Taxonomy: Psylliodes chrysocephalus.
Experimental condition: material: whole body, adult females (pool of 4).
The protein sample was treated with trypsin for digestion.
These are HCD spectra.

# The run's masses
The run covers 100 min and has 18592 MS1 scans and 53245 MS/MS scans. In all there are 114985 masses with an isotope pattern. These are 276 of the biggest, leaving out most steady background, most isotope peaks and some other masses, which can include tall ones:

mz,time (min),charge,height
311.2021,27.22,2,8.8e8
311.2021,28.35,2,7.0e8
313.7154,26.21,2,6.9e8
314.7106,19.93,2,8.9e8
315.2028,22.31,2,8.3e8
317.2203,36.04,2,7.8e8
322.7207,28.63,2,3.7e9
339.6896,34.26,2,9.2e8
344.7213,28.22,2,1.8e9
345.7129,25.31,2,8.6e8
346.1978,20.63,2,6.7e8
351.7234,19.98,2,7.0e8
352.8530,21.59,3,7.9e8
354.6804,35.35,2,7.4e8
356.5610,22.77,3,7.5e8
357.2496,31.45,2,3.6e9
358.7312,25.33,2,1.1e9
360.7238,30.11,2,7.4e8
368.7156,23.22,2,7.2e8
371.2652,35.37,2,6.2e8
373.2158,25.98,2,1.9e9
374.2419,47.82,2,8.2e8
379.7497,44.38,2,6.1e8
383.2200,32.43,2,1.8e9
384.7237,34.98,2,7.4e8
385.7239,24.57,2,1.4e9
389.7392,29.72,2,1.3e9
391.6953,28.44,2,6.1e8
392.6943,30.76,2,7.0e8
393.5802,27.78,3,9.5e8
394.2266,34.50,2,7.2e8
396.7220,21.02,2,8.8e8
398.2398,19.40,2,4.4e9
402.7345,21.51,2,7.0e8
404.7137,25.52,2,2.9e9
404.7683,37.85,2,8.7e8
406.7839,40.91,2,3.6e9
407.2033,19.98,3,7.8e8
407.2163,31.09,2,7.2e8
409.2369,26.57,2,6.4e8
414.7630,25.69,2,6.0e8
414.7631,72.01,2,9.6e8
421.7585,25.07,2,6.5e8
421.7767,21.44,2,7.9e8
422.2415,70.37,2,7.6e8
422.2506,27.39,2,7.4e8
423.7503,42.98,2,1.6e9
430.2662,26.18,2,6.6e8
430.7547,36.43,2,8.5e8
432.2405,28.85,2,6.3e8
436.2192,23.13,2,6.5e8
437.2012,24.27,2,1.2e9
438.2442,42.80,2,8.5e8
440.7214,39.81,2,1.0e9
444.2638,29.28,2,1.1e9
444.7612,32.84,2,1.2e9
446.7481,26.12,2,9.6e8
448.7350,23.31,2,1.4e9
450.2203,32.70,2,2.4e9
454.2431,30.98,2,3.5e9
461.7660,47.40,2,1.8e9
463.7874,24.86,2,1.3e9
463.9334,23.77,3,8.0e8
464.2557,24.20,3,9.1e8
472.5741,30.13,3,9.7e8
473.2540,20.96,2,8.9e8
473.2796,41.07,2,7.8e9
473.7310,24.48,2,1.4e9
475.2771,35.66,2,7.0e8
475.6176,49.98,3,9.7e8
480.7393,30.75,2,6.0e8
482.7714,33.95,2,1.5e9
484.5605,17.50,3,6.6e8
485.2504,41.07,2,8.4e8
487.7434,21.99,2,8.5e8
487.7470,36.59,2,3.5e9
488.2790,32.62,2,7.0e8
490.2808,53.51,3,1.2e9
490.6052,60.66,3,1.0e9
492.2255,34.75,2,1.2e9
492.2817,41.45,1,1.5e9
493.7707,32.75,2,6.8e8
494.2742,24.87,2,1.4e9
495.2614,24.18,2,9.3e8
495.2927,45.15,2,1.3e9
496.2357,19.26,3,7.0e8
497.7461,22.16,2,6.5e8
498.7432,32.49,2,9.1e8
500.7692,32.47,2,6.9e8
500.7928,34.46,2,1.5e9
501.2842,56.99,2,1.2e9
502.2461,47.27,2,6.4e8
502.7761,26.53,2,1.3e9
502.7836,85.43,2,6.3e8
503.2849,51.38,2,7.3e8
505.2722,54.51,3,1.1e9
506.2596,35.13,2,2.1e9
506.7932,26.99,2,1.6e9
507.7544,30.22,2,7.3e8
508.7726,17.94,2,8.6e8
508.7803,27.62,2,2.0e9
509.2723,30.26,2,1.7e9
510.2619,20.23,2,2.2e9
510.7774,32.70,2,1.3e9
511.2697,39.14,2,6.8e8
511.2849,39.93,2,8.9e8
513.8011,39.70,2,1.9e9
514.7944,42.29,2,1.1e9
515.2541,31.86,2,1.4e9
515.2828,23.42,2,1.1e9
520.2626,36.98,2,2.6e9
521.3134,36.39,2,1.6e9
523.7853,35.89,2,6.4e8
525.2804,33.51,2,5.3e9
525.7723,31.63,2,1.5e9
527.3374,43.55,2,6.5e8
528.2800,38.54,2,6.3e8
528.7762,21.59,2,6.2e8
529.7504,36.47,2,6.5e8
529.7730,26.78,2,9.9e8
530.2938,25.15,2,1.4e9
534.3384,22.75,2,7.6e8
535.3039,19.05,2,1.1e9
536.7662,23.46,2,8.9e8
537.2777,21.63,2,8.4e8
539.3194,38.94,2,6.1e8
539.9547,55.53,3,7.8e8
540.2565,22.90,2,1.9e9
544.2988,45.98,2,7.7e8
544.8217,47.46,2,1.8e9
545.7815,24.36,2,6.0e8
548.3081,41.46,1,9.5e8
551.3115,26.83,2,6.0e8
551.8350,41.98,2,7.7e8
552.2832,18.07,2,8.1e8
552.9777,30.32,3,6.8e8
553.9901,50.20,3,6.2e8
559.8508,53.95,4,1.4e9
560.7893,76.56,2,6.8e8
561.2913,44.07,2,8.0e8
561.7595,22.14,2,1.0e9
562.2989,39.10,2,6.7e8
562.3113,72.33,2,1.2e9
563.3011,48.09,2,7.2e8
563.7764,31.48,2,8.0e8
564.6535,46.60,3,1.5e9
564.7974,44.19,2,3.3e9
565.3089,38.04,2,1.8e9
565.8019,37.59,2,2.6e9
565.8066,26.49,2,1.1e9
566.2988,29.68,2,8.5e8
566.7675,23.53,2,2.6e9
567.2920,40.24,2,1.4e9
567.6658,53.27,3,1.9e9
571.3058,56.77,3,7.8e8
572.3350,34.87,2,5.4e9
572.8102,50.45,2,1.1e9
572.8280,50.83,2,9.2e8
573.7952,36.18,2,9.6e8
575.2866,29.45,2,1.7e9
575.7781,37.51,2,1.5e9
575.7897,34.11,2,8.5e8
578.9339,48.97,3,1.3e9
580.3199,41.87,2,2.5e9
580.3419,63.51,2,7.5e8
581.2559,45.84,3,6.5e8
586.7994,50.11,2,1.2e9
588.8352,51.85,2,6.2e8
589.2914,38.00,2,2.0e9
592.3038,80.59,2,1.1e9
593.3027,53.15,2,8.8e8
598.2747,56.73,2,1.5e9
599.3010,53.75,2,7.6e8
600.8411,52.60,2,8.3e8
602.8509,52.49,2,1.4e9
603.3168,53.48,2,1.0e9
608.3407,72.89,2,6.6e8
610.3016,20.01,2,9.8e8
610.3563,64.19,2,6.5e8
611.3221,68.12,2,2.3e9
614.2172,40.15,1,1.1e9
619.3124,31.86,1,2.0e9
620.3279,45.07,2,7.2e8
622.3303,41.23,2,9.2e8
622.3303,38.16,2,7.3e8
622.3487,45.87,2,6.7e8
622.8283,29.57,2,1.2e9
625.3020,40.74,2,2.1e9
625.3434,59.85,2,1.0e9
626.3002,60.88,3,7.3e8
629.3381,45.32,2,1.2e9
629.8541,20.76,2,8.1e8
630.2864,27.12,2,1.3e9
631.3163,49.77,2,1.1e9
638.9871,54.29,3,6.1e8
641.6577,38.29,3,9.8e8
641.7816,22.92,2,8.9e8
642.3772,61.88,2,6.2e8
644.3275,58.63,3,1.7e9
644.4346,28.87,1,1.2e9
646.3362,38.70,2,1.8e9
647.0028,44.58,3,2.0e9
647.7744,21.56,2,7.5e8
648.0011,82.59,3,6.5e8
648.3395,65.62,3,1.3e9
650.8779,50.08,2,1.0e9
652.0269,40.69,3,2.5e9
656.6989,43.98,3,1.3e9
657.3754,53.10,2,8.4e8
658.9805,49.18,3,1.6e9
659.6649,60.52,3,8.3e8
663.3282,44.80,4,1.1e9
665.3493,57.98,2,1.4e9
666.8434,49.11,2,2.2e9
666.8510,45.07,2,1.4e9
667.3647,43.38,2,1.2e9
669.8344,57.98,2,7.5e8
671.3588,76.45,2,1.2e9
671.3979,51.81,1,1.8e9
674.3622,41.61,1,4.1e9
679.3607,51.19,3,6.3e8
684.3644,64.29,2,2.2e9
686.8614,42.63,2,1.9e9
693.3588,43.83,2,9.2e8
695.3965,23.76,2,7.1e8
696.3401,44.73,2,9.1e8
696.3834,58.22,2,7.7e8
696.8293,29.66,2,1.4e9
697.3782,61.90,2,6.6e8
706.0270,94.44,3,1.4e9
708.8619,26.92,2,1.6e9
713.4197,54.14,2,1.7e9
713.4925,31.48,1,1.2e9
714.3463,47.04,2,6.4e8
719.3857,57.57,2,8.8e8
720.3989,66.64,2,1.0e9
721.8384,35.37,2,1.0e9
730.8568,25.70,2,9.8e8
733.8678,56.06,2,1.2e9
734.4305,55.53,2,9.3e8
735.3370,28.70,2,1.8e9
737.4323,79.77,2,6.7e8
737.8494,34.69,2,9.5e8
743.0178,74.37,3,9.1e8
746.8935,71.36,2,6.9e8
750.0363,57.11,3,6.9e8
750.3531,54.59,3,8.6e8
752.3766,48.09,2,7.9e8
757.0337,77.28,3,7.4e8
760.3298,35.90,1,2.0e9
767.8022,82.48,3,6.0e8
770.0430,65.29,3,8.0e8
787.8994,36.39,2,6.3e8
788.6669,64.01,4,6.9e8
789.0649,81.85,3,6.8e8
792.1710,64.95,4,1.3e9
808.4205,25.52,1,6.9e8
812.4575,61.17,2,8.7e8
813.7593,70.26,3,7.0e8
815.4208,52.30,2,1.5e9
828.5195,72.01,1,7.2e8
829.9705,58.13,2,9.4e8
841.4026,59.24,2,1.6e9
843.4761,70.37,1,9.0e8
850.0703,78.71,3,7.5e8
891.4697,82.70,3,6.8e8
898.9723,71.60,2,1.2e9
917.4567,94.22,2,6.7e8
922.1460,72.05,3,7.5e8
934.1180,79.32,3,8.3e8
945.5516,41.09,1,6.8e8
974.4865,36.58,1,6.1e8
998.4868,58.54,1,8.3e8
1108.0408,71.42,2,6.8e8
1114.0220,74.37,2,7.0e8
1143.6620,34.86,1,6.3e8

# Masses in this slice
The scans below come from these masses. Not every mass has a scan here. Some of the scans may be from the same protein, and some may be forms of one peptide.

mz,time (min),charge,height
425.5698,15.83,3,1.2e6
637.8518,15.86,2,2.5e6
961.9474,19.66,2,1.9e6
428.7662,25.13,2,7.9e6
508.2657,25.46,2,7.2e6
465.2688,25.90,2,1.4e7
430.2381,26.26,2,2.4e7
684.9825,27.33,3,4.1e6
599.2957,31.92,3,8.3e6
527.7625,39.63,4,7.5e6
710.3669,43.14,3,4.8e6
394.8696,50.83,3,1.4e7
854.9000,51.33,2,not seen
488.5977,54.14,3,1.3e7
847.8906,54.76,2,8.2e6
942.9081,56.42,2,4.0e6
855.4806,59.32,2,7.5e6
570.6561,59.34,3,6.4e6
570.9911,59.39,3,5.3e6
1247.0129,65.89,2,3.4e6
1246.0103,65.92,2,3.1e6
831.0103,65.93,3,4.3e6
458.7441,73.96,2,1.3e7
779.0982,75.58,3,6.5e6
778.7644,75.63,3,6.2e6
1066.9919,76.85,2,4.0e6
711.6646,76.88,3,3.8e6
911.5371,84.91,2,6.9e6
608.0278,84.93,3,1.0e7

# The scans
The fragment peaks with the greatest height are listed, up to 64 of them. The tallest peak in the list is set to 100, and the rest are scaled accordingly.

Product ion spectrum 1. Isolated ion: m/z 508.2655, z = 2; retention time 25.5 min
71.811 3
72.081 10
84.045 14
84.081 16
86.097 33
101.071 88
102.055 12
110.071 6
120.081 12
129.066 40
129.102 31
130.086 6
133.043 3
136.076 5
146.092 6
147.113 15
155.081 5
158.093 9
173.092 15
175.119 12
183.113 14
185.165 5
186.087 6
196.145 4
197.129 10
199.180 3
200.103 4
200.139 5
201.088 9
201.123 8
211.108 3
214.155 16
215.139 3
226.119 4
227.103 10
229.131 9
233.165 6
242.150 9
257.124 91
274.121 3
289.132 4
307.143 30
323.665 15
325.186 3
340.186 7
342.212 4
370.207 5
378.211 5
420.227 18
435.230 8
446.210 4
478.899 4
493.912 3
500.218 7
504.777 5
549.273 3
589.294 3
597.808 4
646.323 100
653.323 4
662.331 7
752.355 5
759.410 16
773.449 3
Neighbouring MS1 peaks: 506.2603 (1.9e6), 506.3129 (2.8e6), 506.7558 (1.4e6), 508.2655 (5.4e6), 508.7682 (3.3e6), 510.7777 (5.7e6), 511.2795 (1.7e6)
Proposed sequence: GAQIPEIC(+57.02)K (confidence 0.99)
From: Laminin subunit beta-1 (PSYICH_LOCUS4601, A0A9P0CS25)
What each peak is:
immonium E-18: 84.045
immonium K-17: 84.081
immonium L/I: 86.097
a2: 101.071
immonium E: 102.055
b2: 129.066
y1-18: 129.102
y1-17: 130.086
immonium C(cam): 133.043
y1: 147.113
AQ internal: 200.103
QI-28 internal: 214.155
PE internal: 227.103
a3: 229.131
QI internal: 242.150
b3: 257.124
IC(+57.02) internal: 274.121
y2-18: 289.132
y2: 307.143
y5^2+: 323.665
IPE internal: 340.186
a4: 342.212
b4: 370.207
y3: 420.227
y7-18^2+: 435.230
PEIC(+57.02) internal: 500.218
y4: 549.273
y5: 646.323
y6: 759.410

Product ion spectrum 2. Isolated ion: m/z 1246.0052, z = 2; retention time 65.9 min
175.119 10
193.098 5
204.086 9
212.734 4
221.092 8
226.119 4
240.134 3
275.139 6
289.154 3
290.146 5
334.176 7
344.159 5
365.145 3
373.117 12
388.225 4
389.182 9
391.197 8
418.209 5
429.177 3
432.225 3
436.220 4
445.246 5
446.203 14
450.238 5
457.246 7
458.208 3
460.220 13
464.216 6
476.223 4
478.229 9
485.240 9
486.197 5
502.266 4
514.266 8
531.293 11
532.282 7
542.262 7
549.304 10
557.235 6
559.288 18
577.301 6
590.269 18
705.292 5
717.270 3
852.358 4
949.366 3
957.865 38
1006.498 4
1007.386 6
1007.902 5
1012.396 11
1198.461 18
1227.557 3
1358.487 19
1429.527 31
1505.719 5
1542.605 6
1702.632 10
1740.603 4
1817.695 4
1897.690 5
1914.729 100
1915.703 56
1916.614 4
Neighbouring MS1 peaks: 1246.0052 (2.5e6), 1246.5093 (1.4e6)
Proposed sequence: GYIGSVPDC(+57.02)IAC(+57.02)GEC(+57.02)FDNWDR (confidence 0.99)
From: Laminin subunit beta-1 (PSYICH_LOCUS4601, A0A9P0CS25)
What each peak is:
y1: 175.119
a2: 193.098
b2: 221.092
y2: 290.146
b3: 334.176
PDC(+57.02) internal: 373.117
b4: 391.197
a5: 450.238
y3-18: 458.208
b5-18: 460.220
y3: 476.223
b5: 478.229
a6: 549.304
PDC(+57.02)IA internal: 557.235
b6-18: 559.288
b6: 577.301
y4: 590.269
y5: 705.292
PDC(+57.02)IAC(+57.02) internal: 717.270
y6: 852.358
y15^2+: 957.865
y16^2+: 1007.386
y7: 1012.396
y9: 1198.461
y10: 1358.487
y11: 1429.527
y12: 1542.605
y13: 1702.632
y15-17: 1897.690
y15: 1914.729

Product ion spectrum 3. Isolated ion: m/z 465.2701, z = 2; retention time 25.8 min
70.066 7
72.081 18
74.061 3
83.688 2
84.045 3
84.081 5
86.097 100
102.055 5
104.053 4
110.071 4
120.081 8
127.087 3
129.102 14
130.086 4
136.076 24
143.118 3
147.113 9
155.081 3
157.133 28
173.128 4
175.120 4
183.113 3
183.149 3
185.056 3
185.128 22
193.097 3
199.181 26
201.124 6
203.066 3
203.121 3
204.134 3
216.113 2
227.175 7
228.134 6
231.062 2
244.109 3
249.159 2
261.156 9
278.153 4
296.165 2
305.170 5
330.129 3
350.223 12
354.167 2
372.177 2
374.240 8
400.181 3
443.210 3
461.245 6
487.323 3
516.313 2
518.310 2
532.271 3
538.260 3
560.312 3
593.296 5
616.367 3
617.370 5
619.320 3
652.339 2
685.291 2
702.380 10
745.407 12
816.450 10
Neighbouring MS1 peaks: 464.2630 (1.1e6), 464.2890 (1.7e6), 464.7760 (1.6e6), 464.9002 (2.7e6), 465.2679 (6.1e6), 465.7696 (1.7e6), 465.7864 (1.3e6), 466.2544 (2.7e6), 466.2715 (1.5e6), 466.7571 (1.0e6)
Proposed sequence: LAEEILNK (confidence 0.99)
From: Laminin subunit beta-1 (PSYICH_LOCUS4601, A0A9P0CS25)
What each peak is:
immonium E-18: 84.045
immonium K-17: 84.081
immonium L/I: 86.097
immonium E: 102.055
y1-18: 129.102
y1-17: 130.086
y1: 147.113
a2: 157.133
b2: 185.128
IL-28 internal: 199.181
IL internal: 227.175
LN internal: 228.134
y2: 261.156
AEE internal: 330.129
EEI-18 internal: 354.167
EEI internal: 372.177
y3: 374.240
b4: 443.210
y4: 487.323
y5: 616.367
y6: 745.407
y7: 816.450

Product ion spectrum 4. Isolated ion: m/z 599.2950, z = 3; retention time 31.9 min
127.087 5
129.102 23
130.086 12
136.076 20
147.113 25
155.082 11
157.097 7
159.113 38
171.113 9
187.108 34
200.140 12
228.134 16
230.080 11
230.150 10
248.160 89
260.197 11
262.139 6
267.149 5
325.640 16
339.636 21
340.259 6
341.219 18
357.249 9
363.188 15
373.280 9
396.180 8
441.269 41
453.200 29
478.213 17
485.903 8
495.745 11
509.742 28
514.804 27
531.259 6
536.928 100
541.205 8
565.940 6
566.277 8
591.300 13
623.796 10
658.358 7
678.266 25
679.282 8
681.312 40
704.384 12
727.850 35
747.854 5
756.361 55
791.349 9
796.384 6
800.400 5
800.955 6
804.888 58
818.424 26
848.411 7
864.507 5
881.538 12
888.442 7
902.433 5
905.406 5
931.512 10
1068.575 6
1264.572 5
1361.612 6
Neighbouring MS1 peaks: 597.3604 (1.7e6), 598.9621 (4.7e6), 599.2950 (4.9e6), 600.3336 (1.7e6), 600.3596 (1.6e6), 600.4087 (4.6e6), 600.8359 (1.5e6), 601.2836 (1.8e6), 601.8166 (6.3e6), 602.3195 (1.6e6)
Proposed sequence: VSPGPC(+57.02)EHINLIDDTK selected as M+1 (confidence 0.99)
From: Laminin subunit beta-1 (PSYICH_LOCUS4601, A0A9P0CS25)
What each peak is:
PG-28 internal: 127.087
y1-18: 129.102
y1-17: 130.086
y1: 147.113
PG internal: 155.082
a2: 159.113
b2: 187.108
IN-28 internal: 200.140
IN internal: 228.134
y2-18: 230.150
y2: 248.160
INL internal: 341.219
y3: 363.188
y4: 478.213
y14^3+: 536.928
PGPC(+57.02)E internal: 541.205
y15^3+: 565.940
y15^3+ M+1: 566.277
y5: 591.300
PGPC(+57.02)EH internal: 678.266
y6: 704.384
y12^2+: 727.850
y13-17^2+: 747.854
y13^2+: 756.361
y14^2+: 804.888
y7: 818.424
y15^2+: 848.411
y8: 931.512
y9: 1068.575

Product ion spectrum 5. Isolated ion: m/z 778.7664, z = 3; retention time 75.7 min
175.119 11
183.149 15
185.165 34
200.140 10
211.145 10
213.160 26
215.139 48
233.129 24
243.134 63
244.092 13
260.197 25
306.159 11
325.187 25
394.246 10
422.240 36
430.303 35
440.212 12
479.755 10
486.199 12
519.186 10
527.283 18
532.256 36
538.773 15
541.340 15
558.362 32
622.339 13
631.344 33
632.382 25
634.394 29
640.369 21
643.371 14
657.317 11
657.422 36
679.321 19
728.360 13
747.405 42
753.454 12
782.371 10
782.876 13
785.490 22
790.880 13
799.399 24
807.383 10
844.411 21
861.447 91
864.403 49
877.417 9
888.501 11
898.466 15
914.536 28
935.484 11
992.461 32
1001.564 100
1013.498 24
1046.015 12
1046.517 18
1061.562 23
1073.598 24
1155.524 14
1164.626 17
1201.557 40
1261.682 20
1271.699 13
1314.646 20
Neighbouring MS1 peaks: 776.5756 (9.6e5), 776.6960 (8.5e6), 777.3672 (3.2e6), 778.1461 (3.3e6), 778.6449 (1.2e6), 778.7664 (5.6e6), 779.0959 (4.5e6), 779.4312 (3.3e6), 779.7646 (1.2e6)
Proposed sequence: VLPPNLPIDNPYSEQVQGLLK (confidence 0.90)
From: Laminin subunit beta-1 (PSYICH_LOCUS4601, A0A9P0CS25)
What each peak is:
a2: 185.165
b2: 213.160
y2: 260.197
PNL internal: 325.187
LPPN internal: 422.240
y4: 430.303
PIDN internal: 440.212
y5-17: 541.340
y5: 558.362
y11-18^2+: 622.339
y11^2+: 631.344
PPNLPI internal: 632.382
b6: 634.394
y7: 785.490
y8: 914.536
y9: 1001.564
y19^2+: 1061.562
b10: 1073.598
y10: 1164.626
y11: 1261.682

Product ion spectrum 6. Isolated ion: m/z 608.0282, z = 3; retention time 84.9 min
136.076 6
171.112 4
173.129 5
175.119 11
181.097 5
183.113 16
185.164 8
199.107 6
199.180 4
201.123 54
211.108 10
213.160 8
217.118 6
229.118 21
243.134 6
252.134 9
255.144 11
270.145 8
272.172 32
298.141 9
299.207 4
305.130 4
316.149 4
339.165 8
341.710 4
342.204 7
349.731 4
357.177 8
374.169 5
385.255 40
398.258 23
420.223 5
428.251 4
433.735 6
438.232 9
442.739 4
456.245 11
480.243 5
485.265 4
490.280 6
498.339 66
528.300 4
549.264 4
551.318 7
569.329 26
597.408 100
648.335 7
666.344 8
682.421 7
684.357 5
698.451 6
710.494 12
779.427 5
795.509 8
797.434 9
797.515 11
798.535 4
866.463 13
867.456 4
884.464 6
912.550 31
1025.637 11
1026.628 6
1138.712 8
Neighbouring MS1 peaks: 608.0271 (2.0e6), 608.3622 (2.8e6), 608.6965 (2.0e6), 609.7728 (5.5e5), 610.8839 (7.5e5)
Proposed sequence: EVPTASVLIDSIVLIPR (confidence 0.99)
From: Laminin subunit beta-1 (PSYICH_LOCUS4601, A0A9P0CS25)
What each peak is:
PT-28 internal: 171.112
y1: 175.119
PT-18 internal: 181.097
VL-28 internal: 185.164
PT internal: 199.107
a2: 201.123
b2-18: 211.108
VL internal: 213.160
b2: 229.118
PTA-18 internal: 252.134
y2-17: 255.144
PTA internal: 270.145
y2: 272.172
IDS-18 internal: 298.141
y5^2+: 299.207
IDS internal: 316.149
LID internal: 342.204
PTAS internal: 357.177
y3: 385.255
PTASV internal: 456.245
b5-18: 480.243
y4: 498.339
PTASVL internal: 569.329
y5: 597.408
b7-18: 666.344
b7: 684.357
y6: 710.494
b8-18: 779.427
b8: 797.434
y8: 912.550
y9: 1025.637
y10: 1138.712

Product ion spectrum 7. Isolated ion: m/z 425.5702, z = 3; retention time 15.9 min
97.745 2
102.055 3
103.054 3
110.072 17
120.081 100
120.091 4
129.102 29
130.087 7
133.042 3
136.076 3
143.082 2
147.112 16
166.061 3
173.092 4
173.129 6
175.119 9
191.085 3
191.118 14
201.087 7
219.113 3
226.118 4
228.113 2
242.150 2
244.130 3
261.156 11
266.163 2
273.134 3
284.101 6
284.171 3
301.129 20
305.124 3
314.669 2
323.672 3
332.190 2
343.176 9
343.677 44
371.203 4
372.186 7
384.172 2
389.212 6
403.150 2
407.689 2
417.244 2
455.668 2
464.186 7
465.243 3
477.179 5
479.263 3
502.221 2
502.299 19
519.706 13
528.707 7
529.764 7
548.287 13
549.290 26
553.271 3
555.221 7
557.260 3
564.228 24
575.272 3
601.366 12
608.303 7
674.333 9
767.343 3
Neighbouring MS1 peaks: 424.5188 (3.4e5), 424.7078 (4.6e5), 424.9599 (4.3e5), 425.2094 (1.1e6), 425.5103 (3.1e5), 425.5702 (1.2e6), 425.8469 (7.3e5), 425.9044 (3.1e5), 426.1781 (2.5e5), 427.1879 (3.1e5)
Proposed sequence: TKEESVVLQNK (confidence 0.99)
From: Laminin subunit beta-1 (PSYICH_LOCUS4601, A0A9P0CS25)
What each peak is:
immonium E: 102.055
y1-18: 129.102
y1-17: 130.087
y1: 147.112
y2-17: 244.130
y2: 261.156
y3-18: 371.203
y3-17: 372.186
y3: 389.212
y4: 502.299
b5-18: 557.260
b5: 575.272
y5: 601.366
b6: 674.333

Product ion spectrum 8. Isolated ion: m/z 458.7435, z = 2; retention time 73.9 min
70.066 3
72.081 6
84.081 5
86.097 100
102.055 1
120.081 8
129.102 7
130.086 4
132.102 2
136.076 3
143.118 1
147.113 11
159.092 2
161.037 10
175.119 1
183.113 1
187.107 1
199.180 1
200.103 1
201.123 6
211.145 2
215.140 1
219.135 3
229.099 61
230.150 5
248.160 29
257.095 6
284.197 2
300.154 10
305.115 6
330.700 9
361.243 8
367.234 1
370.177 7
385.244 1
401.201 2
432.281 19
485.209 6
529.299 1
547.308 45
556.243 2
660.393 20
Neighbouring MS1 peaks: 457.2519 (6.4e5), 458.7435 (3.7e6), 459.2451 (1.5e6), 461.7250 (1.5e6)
Proposed sequence: C(+39.99)ILDAITK (confidence 0.75) or something unlisted (confidence 0.25)
From: Laminin subunit beta-1 (PSYICH_LOCUS4601, A0A9P0CS25), if the peptide is right
What each peak is:
immonium K-17: 84.081
immonium L/I: 86.097
y1-18: 129.102
y1-17: 130.086
y1: 147.113
IT internal: 215.140
a2: 229.099
y2-18: 230.150
y2: 248.160
b2: 257.095
LDA internal: 300.154
y6^2+: 330.700
y3: 361.243
b3: 370.177
DAIT internal: 401.201
y4: 432.281
b4: 485.209
y5-18: 529.299
y5: 547.308
b5: 556.243
y6: 660.393

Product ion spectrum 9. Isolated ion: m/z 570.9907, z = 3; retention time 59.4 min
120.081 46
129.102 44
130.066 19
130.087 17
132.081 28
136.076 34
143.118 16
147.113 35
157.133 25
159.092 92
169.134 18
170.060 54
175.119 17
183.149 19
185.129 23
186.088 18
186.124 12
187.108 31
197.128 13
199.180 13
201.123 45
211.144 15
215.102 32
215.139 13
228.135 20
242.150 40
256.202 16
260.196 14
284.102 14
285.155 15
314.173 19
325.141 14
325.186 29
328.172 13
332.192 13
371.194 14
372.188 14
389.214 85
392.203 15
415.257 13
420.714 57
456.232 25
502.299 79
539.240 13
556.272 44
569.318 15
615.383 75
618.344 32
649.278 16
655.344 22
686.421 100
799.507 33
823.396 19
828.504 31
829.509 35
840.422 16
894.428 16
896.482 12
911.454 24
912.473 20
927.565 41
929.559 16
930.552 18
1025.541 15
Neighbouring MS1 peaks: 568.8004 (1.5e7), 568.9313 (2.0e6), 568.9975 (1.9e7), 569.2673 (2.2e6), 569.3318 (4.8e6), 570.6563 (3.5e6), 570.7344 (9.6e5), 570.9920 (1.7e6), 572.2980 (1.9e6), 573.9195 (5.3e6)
Proposed sequence: LQEANVQGALALIGNAK selected as M+1 (confidence 0.99)
From: Laminin subunit beta-1 (PSYICH_LOCUS4601, A0A9P0CS25)
What each peak is:
y1-18: 129.102
y1-17: 130.087
y1: 147.113
AL-28 internal: 157.133
AL internal: 185.129
AN internal: 186.088
y2-17: 201.123
VQ internal: 228.135
b2: 242.150
ANV internal: 285.155
y3: 332.192
b3: 371.194
y4-17: 372.188
y4: 389.214
y5: 502.299
b5-17: 539.240
b5: 556.272
y6: 615.383
b6: 655.344
y7: 686.421
y8: 799.507
b8-17: 823.396
b8: 840.422
b9-17: 894.428
b9: 911.454
y10: 927.565

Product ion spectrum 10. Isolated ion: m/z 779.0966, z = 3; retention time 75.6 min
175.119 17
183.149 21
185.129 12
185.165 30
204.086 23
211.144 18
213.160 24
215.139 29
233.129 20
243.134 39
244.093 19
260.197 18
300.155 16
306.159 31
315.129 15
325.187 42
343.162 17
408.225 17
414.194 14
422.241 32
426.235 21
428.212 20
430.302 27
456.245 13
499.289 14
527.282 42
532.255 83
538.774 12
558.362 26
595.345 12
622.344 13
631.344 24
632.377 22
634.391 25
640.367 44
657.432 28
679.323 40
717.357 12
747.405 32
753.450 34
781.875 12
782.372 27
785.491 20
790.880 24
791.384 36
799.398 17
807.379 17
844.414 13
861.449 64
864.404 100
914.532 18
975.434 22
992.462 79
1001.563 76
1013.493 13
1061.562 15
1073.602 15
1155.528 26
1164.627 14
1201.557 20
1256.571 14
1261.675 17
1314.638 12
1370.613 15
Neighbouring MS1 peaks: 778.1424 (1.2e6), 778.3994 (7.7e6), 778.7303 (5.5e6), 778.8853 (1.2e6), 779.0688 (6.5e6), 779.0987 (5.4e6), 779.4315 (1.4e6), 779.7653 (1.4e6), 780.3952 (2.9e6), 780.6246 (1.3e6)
Proposed sequence: VLPPNLPIDNPYSEQVQGLLK selected as M+1 (confidence 0.99)
From: Laminin subunit beta-1 (PSYICH_LOCUS4601, A0A9P0CS25)
What each peak is:
a2: 185.165
b2: 213.160
y2: 260.197
PNL internal: 325.187
IDN internal: 343.162
LPPN internal: 422.241
y4: 430.302
y5: 558.362
y11-18^2+: 622.344
y11^2+: 631.344
PPNLPI internal: 632.377
b6: 634.391
y6: 657.432
y7: 785.491
y8: 914.532
y9: 1001.563
y19^2+: 1061.562
b10: 1073.602
y10: 1164.627
y11: 1261.675

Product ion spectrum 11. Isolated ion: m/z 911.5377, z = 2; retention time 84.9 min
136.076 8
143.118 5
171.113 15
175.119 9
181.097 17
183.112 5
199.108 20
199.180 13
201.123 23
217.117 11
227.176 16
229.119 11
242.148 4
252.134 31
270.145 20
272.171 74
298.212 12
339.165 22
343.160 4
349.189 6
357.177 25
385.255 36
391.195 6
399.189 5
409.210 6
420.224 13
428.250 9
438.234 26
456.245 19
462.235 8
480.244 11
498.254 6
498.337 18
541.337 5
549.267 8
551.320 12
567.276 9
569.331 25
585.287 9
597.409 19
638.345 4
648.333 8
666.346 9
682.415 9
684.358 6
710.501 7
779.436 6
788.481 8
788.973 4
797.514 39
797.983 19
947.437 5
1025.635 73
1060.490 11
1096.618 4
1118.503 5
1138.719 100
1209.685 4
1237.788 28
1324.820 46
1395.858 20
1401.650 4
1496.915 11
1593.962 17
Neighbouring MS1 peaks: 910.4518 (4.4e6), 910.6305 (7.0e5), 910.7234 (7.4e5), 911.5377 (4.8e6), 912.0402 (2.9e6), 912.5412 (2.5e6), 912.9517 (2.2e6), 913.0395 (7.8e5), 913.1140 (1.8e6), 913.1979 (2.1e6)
Same neutral mass as scan 6, in a different charge state and at about the same time. Recurring here: that scan's b7, y1, y2, y3, y4, y5, y9 and y10.
Proposed sequence: EVPTASVLIDSIVLIPR (confidence 0.99)
From: Laminin subunit beta-1 (PSYICH_LOCUS4601, A0A9P0CS25)
What each peak is:
PT-28 internal: 171.113
y1: 175.119
PT-18 internal: 181.097
PT internal: 199.108
LI-28 internal: 199.180
a2: 201.123
LI internal: 227.176
b2: 229.119
PTA-18 internal: 252.134
PTA internal: 270.145
y2: 272.171
PTAS internal: 357.177
y3: 385.255
b4-18: 409.210
PTASV internal: 456.245
b5-18: 480.244
b5: 498.254
y4: 498.337
b6-18: 567.276
PTASVL internal: 569.331
b6: 585.287
y5: 597.409
b7-18: 666.346
b7: 684.358
b8-18: 779.436
y15-18^2+: 788.481
y15-17^2+: 788.973
y9: 1025.635
y10: 1138.719
y11: 1237.788
y12: 1324.820
y13: 1395.858
y14: 1496.915
y15: 1593.962

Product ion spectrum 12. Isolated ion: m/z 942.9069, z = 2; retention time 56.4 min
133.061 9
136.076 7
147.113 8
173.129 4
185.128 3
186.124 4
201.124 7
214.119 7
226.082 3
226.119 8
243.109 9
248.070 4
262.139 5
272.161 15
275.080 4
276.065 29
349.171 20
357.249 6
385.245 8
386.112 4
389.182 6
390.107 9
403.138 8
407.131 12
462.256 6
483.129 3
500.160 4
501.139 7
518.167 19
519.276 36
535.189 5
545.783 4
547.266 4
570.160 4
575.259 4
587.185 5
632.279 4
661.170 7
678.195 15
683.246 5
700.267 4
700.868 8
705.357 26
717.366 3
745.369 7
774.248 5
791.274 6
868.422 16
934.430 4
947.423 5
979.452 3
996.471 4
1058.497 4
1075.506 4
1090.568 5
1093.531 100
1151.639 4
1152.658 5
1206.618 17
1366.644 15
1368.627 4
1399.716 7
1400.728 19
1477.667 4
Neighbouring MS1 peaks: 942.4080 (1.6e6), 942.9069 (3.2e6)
Proposed sequence: DC(+57.02)NQC(+57.02)LPQYWGLSDK selected as M+1 (confidence 0.99)
From: Laminin subunit beta-1 (PSYICH_LOCUS4601, A0A9P0CS25)
What each peak is:
immonium Y: 136.076
y1: 147.113
LS-28 internal: 173.129
LS internal: 201.124
PQ internal: 226.119
NQ internal: 243.109
a2: 248.070
y2: 262.139
C(+57.02)N internal: 275.080
b2: 276.065
y3: 349.171
PQY internal: 389.182
b3: 390.107
C(+57.02)NQ internal: 403.138
y4: 462.256
b4-18: 500.160
b4-17: 501.139
b4: 518.167
y5: 519.276
y9^2+: 547.266
PQYW internal: 575.259
PQYWG internal: 632.279
b5-17: 661.170
b5: 678.195
y6: 705.357
PQYWGL internal: 745.369
b6-17: 774.248
b6: 791.274
y7: 868.422
y8-17: 979.452
y8: 996.471
y9: 1093.531
y10: 1206.618
y11: 1366.644
y12-17: 1477.667

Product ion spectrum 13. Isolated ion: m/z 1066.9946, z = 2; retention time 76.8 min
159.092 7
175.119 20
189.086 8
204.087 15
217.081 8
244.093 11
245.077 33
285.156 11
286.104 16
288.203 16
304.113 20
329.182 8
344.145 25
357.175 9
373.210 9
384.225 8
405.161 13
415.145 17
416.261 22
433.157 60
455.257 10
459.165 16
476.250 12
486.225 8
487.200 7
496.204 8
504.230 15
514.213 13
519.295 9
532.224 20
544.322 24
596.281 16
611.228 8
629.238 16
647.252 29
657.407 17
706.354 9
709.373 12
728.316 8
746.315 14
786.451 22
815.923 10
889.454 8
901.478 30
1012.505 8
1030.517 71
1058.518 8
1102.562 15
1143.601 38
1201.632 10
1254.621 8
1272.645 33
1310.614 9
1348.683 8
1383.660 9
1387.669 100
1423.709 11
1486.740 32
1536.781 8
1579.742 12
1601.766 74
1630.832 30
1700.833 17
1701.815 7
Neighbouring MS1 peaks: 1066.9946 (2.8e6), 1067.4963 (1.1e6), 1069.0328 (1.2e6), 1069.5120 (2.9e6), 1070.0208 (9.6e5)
Proposed sequence: STDEVDVDEIEDELQQLR (confidence 0.99)
From: Laminin subunit beta-1 (PSYICH_LOCUS4601, A0A9P0CS25)
What each peak is:
y1: 175.119
b2: 189.086
TD internal: 217.081
DE internal: 245.077
b3-18: 286.104
y2: 288.203
b3: 304.113
DEV internal: 344.145
a4: 405.161
b4-18: 415.145
y3: 416.261
b4: 433.157
DEIE internal: 487.200
a5: 504.230
b5-18: 514.213
b5: 532.224
y4: 544.322
b6-18: 629.238
b6: 647.252
y5: 657.407
b7-18: 728.316
b7: 746.315
y6: 786.451
y7: 901.478
y8-18: 1012.505
y8: 1030.517
y9: 1143.601
y10-18: 1254.621
y10: 1272.645
y11: 1387.669
y12: 1486.740
y13: 1601.766
y14: 1700.833

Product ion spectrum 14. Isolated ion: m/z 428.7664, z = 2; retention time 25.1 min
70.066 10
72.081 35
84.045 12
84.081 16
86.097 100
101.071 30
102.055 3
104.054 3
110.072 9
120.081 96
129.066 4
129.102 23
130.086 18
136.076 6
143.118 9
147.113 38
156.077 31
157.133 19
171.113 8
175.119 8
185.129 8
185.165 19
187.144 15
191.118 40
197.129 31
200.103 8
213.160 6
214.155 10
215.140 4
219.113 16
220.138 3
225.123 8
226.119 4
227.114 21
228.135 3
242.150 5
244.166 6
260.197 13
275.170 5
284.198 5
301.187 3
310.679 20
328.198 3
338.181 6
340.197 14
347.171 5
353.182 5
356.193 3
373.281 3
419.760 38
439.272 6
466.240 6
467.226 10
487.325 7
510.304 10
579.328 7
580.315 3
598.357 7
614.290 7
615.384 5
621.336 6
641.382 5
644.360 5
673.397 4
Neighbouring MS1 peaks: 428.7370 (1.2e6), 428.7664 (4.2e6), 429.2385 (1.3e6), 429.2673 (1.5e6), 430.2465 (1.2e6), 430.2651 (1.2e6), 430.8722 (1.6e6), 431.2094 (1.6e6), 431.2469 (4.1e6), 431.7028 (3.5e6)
Proposed sequence: QLQNLIK (confidence 0.98)
From: Laminin subunit beta-1 (PSYICH_LOCUS4601, A0A9P0CS25)
What each peak is:
immonium Q-17: 84.045
immonium K-17: 84.081
immonium L/I: 86.097
a1: 101.071
y1-18: 129.102
y1-17: 130.086
y1: 147.113
a2: 214.155
b2-17: 225.123
b2: 242.150
y4^2+: 244.166
y2: 260.197
b3-17: 353.182
LQN internal: 356.193
y3: 373.281
precursor-18^2+: 419.760
b4-18: 466.240
b4-17: 467.226
y4: 487.325
b5-18: 579.328
b5-17: 580.315
y5-17: 598.357
y5: 615.384

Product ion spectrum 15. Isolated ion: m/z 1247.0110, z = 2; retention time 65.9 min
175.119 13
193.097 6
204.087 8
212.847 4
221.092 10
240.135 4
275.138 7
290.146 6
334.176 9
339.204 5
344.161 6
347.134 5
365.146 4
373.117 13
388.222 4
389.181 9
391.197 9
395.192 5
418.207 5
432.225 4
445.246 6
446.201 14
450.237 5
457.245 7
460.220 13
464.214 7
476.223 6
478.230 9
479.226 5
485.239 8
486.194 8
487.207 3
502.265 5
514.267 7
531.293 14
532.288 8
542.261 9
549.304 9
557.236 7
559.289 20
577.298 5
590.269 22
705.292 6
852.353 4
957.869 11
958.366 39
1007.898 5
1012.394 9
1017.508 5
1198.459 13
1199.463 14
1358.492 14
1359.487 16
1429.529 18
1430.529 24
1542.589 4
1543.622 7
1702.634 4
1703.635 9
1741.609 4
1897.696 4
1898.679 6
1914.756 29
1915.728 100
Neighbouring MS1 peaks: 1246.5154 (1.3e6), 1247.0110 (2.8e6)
Proposed sequence: GYIGSVPDC(+57.02)IAC(+57.02)GEC(+57.02)FDNWDR selected as M+2 (confidence 0.99)
From: Laminin subunit beta-1 (PSYICH_LOCUS4601, A0A9P0CS25)
What each peak is:
y1: 175.119
a2: 193.097
b2: 221.092
y2: 290.146
b3: 334.176
PDC(+57.02) internal: 373.117
b4: 391.197
a5: 450.237
b5-18: 460.220
y3: 476.223
b5: 478.230
a6: 549.304
PDC(+57.02)IA internal: 557.236
b6-18: 559.289
b6: 577.298
y4: 590.269
y5: 705.292
y6: 852.353
y15^2+: 957.869
y15^2+ M+1: 958.366
y7: 1012.394
y9: 1198.459
y9 M+1: 1199.463
y10: 1358.492
y10 M+1: 1359.487
y11: 1429.529
y11 M+1: 1430.529
y13: 1702.634
y13 M+1: 1703.635
y15-17: 1897.696

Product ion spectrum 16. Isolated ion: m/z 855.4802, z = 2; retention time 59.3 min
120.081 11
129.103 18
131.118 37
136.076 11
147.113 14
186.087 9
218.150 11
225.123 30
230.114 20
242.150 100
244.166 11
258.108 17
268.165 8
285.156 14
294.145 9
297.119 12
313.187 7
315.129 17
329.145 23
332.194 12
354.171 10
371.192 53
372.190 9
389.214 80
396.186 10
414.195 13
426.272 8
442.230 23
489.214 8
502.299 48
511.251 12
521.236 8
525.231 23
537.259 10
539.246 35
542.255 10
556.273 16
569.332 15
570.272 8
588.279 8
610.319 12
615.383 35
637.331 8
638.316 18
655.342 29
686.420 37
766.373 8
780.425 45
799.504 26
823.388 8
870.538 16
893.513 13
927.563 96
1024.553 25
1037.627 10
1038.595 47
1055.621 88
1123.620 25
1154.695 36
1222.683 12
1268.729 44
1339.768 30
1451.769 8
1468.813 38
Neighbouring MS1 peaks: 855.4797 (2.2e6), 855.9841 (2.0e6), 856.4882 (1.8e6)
Proposed sequence: LQEANVQGALALIGNAK (confidence 0.99)
From: Laminin subunit beta-1 (PSYICH_LOCUS4601, A0A9P0CS25)
What each peak is:
y1-18: 129.103
y1: 147.113
AN internal: 186.087
y2: 218.150
b2-17: 225.123
QE-28 internal: 230.114
b2: 242.150
QE internal: 258.108
ANV internal: 285.156
EAN-18 internal: 297.119
GALA internal: 313.187
EAN internal: 315.129
QEA internal: 329.145
y3: 332.194
b3: 371.192
y4-17: 372.190
y4: 389.214
EANV internal: 414.195
b4: 442.230
y5: 502.299
b5-17: 539.246
b5: 556.273
y12-17^2+: 569.332
y6: 615.383
b6-18: 637.331
b6-17: 638.316
b6: 655.342
y7: 686.420
b7-17: 766.373
y8: 799.504
b8-17: 823.388
y9: 870.538
y10: 927.563
y11-17: 1038.595
y11: 1055.621
y12: 1154.695
y13: 1268.729
y14: 1339.768
y15: 1468.813

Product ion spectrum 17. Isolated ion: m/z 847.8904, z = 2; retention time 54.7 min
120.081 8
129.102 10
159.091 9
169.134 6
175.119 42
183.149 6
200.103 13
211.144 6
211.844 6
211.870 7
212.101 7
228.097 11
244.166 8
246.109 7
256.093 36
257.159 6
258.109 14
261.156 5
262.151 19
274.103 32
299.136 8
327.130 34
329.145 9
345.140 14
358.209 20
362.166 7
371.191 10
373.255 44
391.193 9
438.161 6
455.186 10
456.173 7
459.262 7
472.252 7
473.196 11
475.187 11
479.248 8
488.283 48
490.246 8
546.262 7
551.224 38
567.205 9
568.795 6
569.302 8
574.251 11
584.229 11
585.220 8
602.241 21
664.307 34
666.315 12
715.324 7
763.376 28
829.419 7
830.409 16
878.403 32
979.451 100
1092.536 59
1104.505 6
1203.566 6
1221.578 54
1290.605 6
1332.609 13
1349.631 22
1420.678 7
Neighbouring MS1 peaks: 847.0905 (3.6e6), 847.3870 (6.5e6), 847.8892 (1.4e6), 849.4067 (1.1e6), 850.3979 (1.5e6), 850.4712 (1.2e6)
Proposed sequence: DGTAQEITDVIC(+57.02)ESR selected as M+1 (confidence 0.99)
From: Laminin subunit beta-1 (PSYICH_LOCUS4601, A0A9P0CS25)
What each peak is:
y1: 175.119
AQ internal: 200.103
a3: 246.109
b3-18: 256.093
QE internal: 258.109
y2: 262.151
b3: 274.103
b4-18: 327.130
AQE internal: 329.145
b4: 345.140
QEI internal: 371.191
y3: 391.193
b5-18: 455.186
b5-17: 456.173
b5: 473.196
y4: 551.224
b6-18: 584.229
b6-17: 585.220
b6: 602.241
y5: 664.307
y11-18^2+: 666.315
b7: 715.324
y6: 763.376
y7: 878.403
y8: 979.451
y9: 1092.536
y10-18: 1203.566
y10: 1221.578
y11-17: 1332.609
y11: 1349.631
y12: 1420.678

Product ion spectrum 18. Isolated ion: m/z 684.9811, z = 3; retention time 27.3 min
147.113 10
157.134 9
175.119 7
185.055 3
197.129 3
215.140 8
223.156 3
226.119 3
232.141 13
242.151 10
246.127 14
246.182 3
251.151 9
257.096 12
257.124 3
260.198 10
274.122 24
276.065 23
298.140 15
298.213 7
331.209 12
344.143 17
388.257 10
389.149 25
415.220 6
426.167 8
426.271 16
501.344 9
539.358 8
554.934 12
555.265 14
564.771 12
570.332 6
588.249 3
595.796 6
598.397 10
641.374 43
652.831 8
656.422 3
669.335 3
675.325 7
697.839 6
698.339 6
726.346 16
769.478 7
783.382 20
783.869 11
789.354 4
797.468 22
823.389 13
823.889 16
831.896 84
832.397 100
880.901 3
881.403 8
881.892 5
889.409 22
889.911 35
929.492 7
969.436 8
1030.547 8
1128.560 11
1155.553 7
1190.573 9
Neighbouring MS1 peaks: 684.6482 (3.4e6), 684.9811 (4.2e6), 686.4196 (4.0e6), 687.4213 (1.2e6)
Proposed sequence: LC(+57.02)DPNGGFC(+57.02)TC(+57.02)KPNVVGR selected as M+2 (confidence 0.98)
From: Laminin subunit beta-1 (PSYICH_LOCUS4601, A0A9P0CS25)
What each peak is:
y1: 175.119
y2: 232.141
a2: 246.127
b2: 274.122
C(+57.02)D internal: 276.065
y3: 331.209
b3: 389.149
y15^3+: 554.934
y15^3+ M+1: 555.265
y10^2+: 595.796
y6: 641.374
y11^2+: 669.335
y12^2+: 697.839
y12^2+ M+1: 698.339
y13^2+: 726.346
y7: 769.478
y15-17^2+: 823.389
y15-17^2+ M+1: 823.889
y15^2+: 831.896
y15^2+ M+1: 832.397
y16-17^2+: 880.901
y16-17^2+ M+1: 881.403
y16^2+: 889.409
y16^2+ M+1: 889.911
y8: 929.492
y17^2+: 969.436
y9: 1030.547
y10: 1190.573

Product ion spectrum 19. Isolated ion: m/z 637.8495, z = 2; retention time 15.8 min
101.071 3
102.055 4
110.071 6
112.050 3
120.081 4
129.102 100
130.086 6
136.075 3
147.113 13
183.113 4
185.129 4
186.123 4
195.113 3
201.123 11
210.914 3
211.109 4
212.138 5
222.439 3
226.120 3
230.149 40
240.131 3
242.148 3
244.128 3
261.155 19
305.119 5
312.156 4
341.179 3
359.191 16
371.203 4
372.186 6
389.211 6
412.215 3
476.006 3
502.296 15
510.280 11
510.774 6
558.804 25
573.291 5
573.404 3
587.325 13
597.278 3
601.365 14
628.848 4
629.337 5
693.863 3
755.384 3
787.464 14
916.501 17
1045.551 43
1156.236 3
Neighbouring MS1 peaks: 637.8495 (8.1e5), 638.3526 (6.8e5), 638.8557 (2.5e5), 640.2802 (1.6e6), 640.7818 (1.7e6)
Same neutral mass as scan 7, in a different charge state and at about the same time. Shared peaks include that scan's y1, y2, y3, y4 and y5.
Proposed sequence: TKEESVVLQNK (confidence 0.99)
From: Laminin subunit beta-1 (PSYICH_LOCUS4601, A0A9P0CS25)
What each peak is:
immonium Q: 101.071
immonium E: 102.055
y1-18: 129.102
y1-17: 130.086
y1: 147.113
b2-18: 212.138
b2: 230.149
LQ internal: 242.148
y2-17: 244.128
y2: 261.155
b3-18: 341.179
b3: 359.191
y3-18: 371.203
y3-17: 372.186
y3: 389.211
y4: 502.296
y10^2+: 587.325
y5: 601.365
precursor-18^2+: 628.848
precursor-17^2+: 629.337
b7-18: 755.384
y7: 787.464
y8: 916.501
y9: 1045.551

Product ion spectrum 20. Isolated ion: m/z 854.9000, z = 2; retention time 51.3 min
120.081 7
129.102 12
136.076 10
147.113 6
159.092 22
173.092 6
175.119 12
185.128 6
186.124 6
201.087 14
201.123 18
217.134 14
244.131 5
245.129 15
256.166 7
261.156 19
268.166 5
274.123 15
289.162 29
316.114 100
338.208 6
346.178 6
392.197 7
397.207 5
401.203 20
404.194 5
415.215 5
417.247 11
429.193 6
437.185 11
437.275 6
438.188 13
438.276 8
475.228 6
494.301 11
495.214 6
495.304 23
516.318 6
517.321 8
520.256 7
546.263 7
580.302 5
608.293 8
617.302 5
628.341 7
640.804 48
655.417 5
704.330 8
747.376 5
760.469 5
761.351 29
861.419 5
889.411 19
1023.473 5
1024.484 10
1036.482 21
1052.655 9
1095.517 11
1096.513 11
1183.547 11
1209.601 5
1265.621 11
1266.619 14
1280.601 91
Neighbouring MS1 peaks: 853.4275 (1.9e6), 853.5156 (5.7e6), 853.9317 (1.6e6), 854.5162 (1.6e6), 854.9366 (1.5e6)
Proposed sequence: AEDIPFFQGSAAADNR (confidence 0.99)
From: Laminin subunit beta-1 (PSYICH_LOCUS4601, A0A9P0CS25)
What each peak is:
immonium F: 120.081
a2: 173.092
y1: 175.119
b2: 201.087
PF-28 internal: 217.134
PF internal: 245.129
y2: 289.162
b3: 316.114
PFF internal: 392.197
a4: 401.203
b4: 429.193
y4: 475.228
PFFQ internal: 520.256
y5: 546.263
y6: 617.302
y12^2+: 640.804
y7: 704.330
y8: 761.351
y9: 889.411
y10: 1036.482
y11: 1183.547
y12: 1280.601

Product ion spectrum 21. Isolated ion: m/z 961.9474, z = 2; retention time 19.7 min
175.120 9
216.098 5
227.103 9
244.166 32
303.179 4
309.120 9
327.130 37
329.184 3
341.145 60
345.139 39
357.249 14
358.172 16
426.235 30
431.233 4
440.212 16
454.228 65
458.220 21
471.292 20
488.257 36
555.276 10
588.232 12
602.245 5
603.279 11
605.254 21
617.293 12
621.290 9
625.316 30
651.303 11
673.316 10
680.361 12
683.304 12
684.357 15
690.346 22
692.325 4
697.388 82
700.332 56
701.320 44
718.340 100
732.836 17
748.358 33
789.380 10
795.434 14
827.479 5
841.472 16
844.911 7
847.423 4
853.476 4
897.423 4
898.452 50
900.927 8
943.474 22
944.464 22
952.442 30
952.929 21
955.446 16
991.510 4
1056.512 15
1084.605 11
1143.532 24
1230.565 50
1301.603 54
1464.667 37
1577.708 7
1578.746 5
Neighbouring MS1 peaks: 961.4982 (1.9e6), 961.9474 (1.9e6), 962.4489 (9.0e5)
Proposed sequence: ESQLYASSTC(+57.02)GLHGQQR selected as M+1 (confidence 0.99)
From: Laminin subunit beta-1 (PSYICH_LOCUS4601, A0A9P0CS25)
What each peak is:
y1: 175.120
y2: 303.179
b3-18: 327.130
SQL internal: 329.184
b3: 345.139
y3: 431.233
b4-18: 440.212
b4: 458.220
y4: 488.257
b5-18: 603.279
b5: 621.290
y5: 625.316
y12^2+: 651.303
b6: 692.325
y13^2+: 732.836
y14^2+: 789.380
y7: 795.434
precursor-18^2+: 952.442
precursor-17^2+: 952.929
y8: 955.446
y9: 1056.512
y10: 1143.532
y11: 1230.565
y12: 1301.603
y13: 1464.667

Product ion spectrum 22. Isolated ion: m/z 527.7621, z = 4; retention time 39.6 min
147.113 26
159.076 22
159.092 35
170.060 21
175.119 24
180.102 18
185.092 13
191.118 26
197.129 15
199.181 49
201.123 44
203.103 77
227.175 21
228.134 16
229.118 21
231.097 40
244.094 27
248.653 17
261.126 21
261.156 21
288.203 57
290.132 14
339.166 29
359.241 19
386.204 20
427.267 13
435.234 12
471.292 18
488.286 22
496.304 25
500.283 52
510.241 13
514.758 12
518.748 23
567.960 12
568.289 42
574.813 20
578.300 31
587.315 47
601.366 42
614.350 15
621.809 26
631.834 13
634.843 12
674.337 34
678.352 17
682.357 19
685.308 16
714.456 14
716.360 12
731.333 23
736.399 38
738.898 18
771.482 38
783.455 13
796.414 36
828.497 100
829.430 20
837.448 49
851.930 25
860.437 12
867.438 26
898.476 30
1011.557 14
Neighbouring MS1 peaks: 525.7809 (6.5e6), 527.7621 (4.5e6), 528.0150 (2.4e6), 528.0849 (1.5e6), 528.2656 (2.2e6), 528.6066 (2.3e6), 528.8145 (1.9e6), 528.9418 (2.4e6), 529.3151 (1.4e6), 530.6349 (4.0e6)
Proposed sequence: TESAQDLTNHIDSSIHALR (confidence 0.90)
From: Laminin subunit beta-1 (PSYICH_LOCUS4601, A0A9P0CS25)
What each peak is:
y1: 175.119
a2: 203.103
b2: 231.097
y4^2+: 248.653
y2: 288.203
a3: 290.132
y3: 359.241
y4: 496.304
y10^2+: 574.813
y11^2+: 631.834
y12^2+: 682.357
y13^2+: 738.898
y7: 783.455
y14^2+: 796.414
y15-17^2+: 851.930
y15^2+: 860.437
y8: 898.476
y9: 1011.557

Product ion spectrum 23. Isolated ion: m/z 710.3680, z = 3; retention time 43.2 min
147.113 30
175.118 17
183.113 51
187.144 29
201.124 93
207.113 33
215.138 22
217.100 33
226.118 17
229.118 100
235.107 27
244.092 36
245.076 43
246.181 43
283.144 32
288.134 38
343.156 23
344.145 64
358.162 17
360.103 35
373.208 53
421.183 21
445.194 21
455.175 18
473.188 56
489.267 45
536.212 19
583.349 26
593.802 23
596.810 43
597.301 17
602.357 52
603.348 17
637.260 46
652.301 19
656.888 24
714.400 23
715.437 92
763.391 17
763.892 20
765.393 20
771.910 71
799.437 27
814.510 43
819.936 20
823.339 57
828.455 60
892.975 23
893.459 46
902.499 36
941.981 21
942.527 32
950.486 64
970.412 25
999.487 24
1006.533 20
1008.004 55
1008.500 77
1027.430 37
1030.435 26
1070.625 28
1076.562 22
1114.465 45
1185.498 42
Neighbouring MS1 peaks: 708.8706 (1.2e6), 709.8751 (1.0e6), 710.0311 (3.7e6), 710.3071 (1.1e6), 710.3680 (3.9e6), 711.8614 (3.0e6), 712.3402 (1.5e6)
Proposed sequence: LDDELDDNKQQVLLNEVK selected as M+1 (confidence 0.99)
From: Laminin subunit beta-1 (PSYICH_LOCUS4601, A0A9P0CS25)
What each peak is:
y1: 147.113
a2: 201.124
b2: 229.118
NE internal: 244.092
DE internal: 245.076
y2: 246.181
b3: 344.145
DEL internal: 358.162
DDE internal: 360.103
a4: 445.194
b4-18: 455.175
b4: 473.188
y4: 489.267
y5: 602.357
y11^2+: 656.888
y12^2+: 714.400
y6: 715.437
y13-17^2+: 763.391
y13-17^2+ M+1: 763.892
y13^2+: 771.910
y7: 814.510
y14-17^2+: 819.936
y14^2+: 828.455
y15^2+: 892.975
y16-17^2+: 941.981
y16^2+: 950.486
y17-17^2+: 999.487
y17^2+: 1008.004
y17^2+ M+1: 1008.500
y9: 1070.625

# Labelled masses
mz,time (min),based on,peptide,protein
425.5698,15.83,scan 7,TKEESVVLQNK,Laminin subunit beta-1 (A0A9P0CS25)
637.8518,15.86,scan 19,TKEESVVLQNK,Laminin subunit beta-1 (A0A9P0CS25)
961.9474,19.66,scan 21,ESQLYASSTC(+57.02)GLHGQQR selected as M+1,Laminin subunit beta-1 (A0A9P0CS25)
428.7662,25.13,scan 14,QLQNLIK,Laminin subunit beta-1 (A0A9P0CS25)
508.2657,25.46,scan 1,GAQIPEIC(+57.02)K,Laminin subunit beta-1 (A0A9P0CS25)
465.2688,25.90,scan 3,LAEEILNK,Laminin subunit beta-1 (A0A9P0CS25)
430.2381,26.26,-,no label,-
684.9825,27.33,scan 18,LC(+57.02)DPNGGFC(+57.02)TC(+57.02)KPNVVGR selected as M+2,Laminin subunit beta-1 (A0A9P0CS25)
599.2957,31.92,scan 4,VSPGPC(+57.02)EHINLIDDTK selected as M+1,Laminin subunit beta-1 (A0A9P0CS25)
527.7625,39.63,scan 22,TESAQDLTNHIDSSIHALR,Laminin subunit beta-1 (A0A9P0CS25)
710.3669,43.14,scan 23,LDDELDDNKQQVLLNEVK selected as M+1,Laminin subunit beta-1 (A0A9P0CS25)
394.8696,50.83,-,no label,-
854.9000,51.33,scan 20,AEDIPFFQGSAAADNR,Laminin subunit beta-1 (A0A9P0CS25)
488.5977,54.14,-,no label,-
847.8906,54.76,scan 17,DGTAQEITDVIC(+57.02)ESR selected as M+1,Laminin subunit beta-1 (A0A9P0CS25)
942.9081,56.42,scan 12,DC(+57.02)NQC(+57.02)LPQYWGLSDK selected as M+1,Laminin subunit beta-1 (A0A9P0CS25)
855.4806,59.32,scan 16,LQEANVQGALALIGNAK,Laminin subunit beta-1 (A0A9P0CS25)
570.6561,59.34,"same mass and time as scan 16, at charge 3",LQEANVQGALALIGNAK,Laminin subunit beta-1 (A0A9P0CS25)
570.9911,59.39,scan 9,LQEANVQGALALIGNAK selected as M+1,Laminin subunit beta-1 (A0A9P0CS25)
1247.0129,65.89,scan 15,GYIGSVPDC(+57.02)IAC(+57.02)GEC(+57.02)FDNWDR selected as M+2,Laminin subunit beta-1 (A0A9P0CS25)
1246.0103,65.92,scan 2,GYIGSVPDC(+57.02)IAC(+57.02)GEC(+57.02)FDNWDR,Laminin subunit beta-1 (A0A9P0CS25)
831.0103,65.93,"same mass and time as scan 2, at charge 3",GYIGSVPDC(+57.02)IAC(+57.02)GEC(+57.02)FDNWDR,Laminin subunit beta-1 (A0A9P0CS25)
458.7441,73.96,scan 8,C(+39.99)ILDAITK (uncertain),"Laminin subunit beta-1 (A0A9P0CS25), if the peptide is right"
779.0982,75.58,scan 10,VLPPNLPIDNPYSEQVQGLLK selected as M+1,Laminin subunit beta-1 (A0A9P0CS25)
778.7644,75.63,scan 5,VLPPNLPIDNPYSEQVQGLLK,Laminin subunit beta-1 (A0A9P0CS25)
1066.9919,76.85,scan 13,STDEVDVDEIEDELQQLR,Laminin subunit beta-1 (A0A9P0CS25)
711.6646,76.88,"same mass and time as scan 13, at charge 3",STDEVDVDEIEDELQQLR,Laminin subunit beta-1 (A0A9P0CS25)
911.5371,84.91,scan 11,EVPTASVLIDSIVLIPR,Laminin subunit beta-1 (A0A9P0CS25)
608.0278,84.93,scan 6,EVPTASVLIDSIVLIPR,Laminin subunit beta-1 (A0A9P0CS25)

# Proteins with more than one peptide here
- Scans 1, 2, 3, 4, 5, 6, 7, 9, 10, 11, 12, 13, 14, 15, 16, 17, 18, 19, 20, 21, 22 and 23: 17 peptides of Laminin subunit beta-1 (PSYICH_LOCUS4601, A0A9P0CS25). These scans cover residues 64-80, 197-211, 227-247, 505-519, 652-667, 706-738, 756-764, 792-809, 1171-1191, 1239-1256, 1270-1287, 1312-1328, 1518-1525, 1628-1646, 1680-1690 and 1751-1757 of its 1777 residues. Scan 8 may belong here too.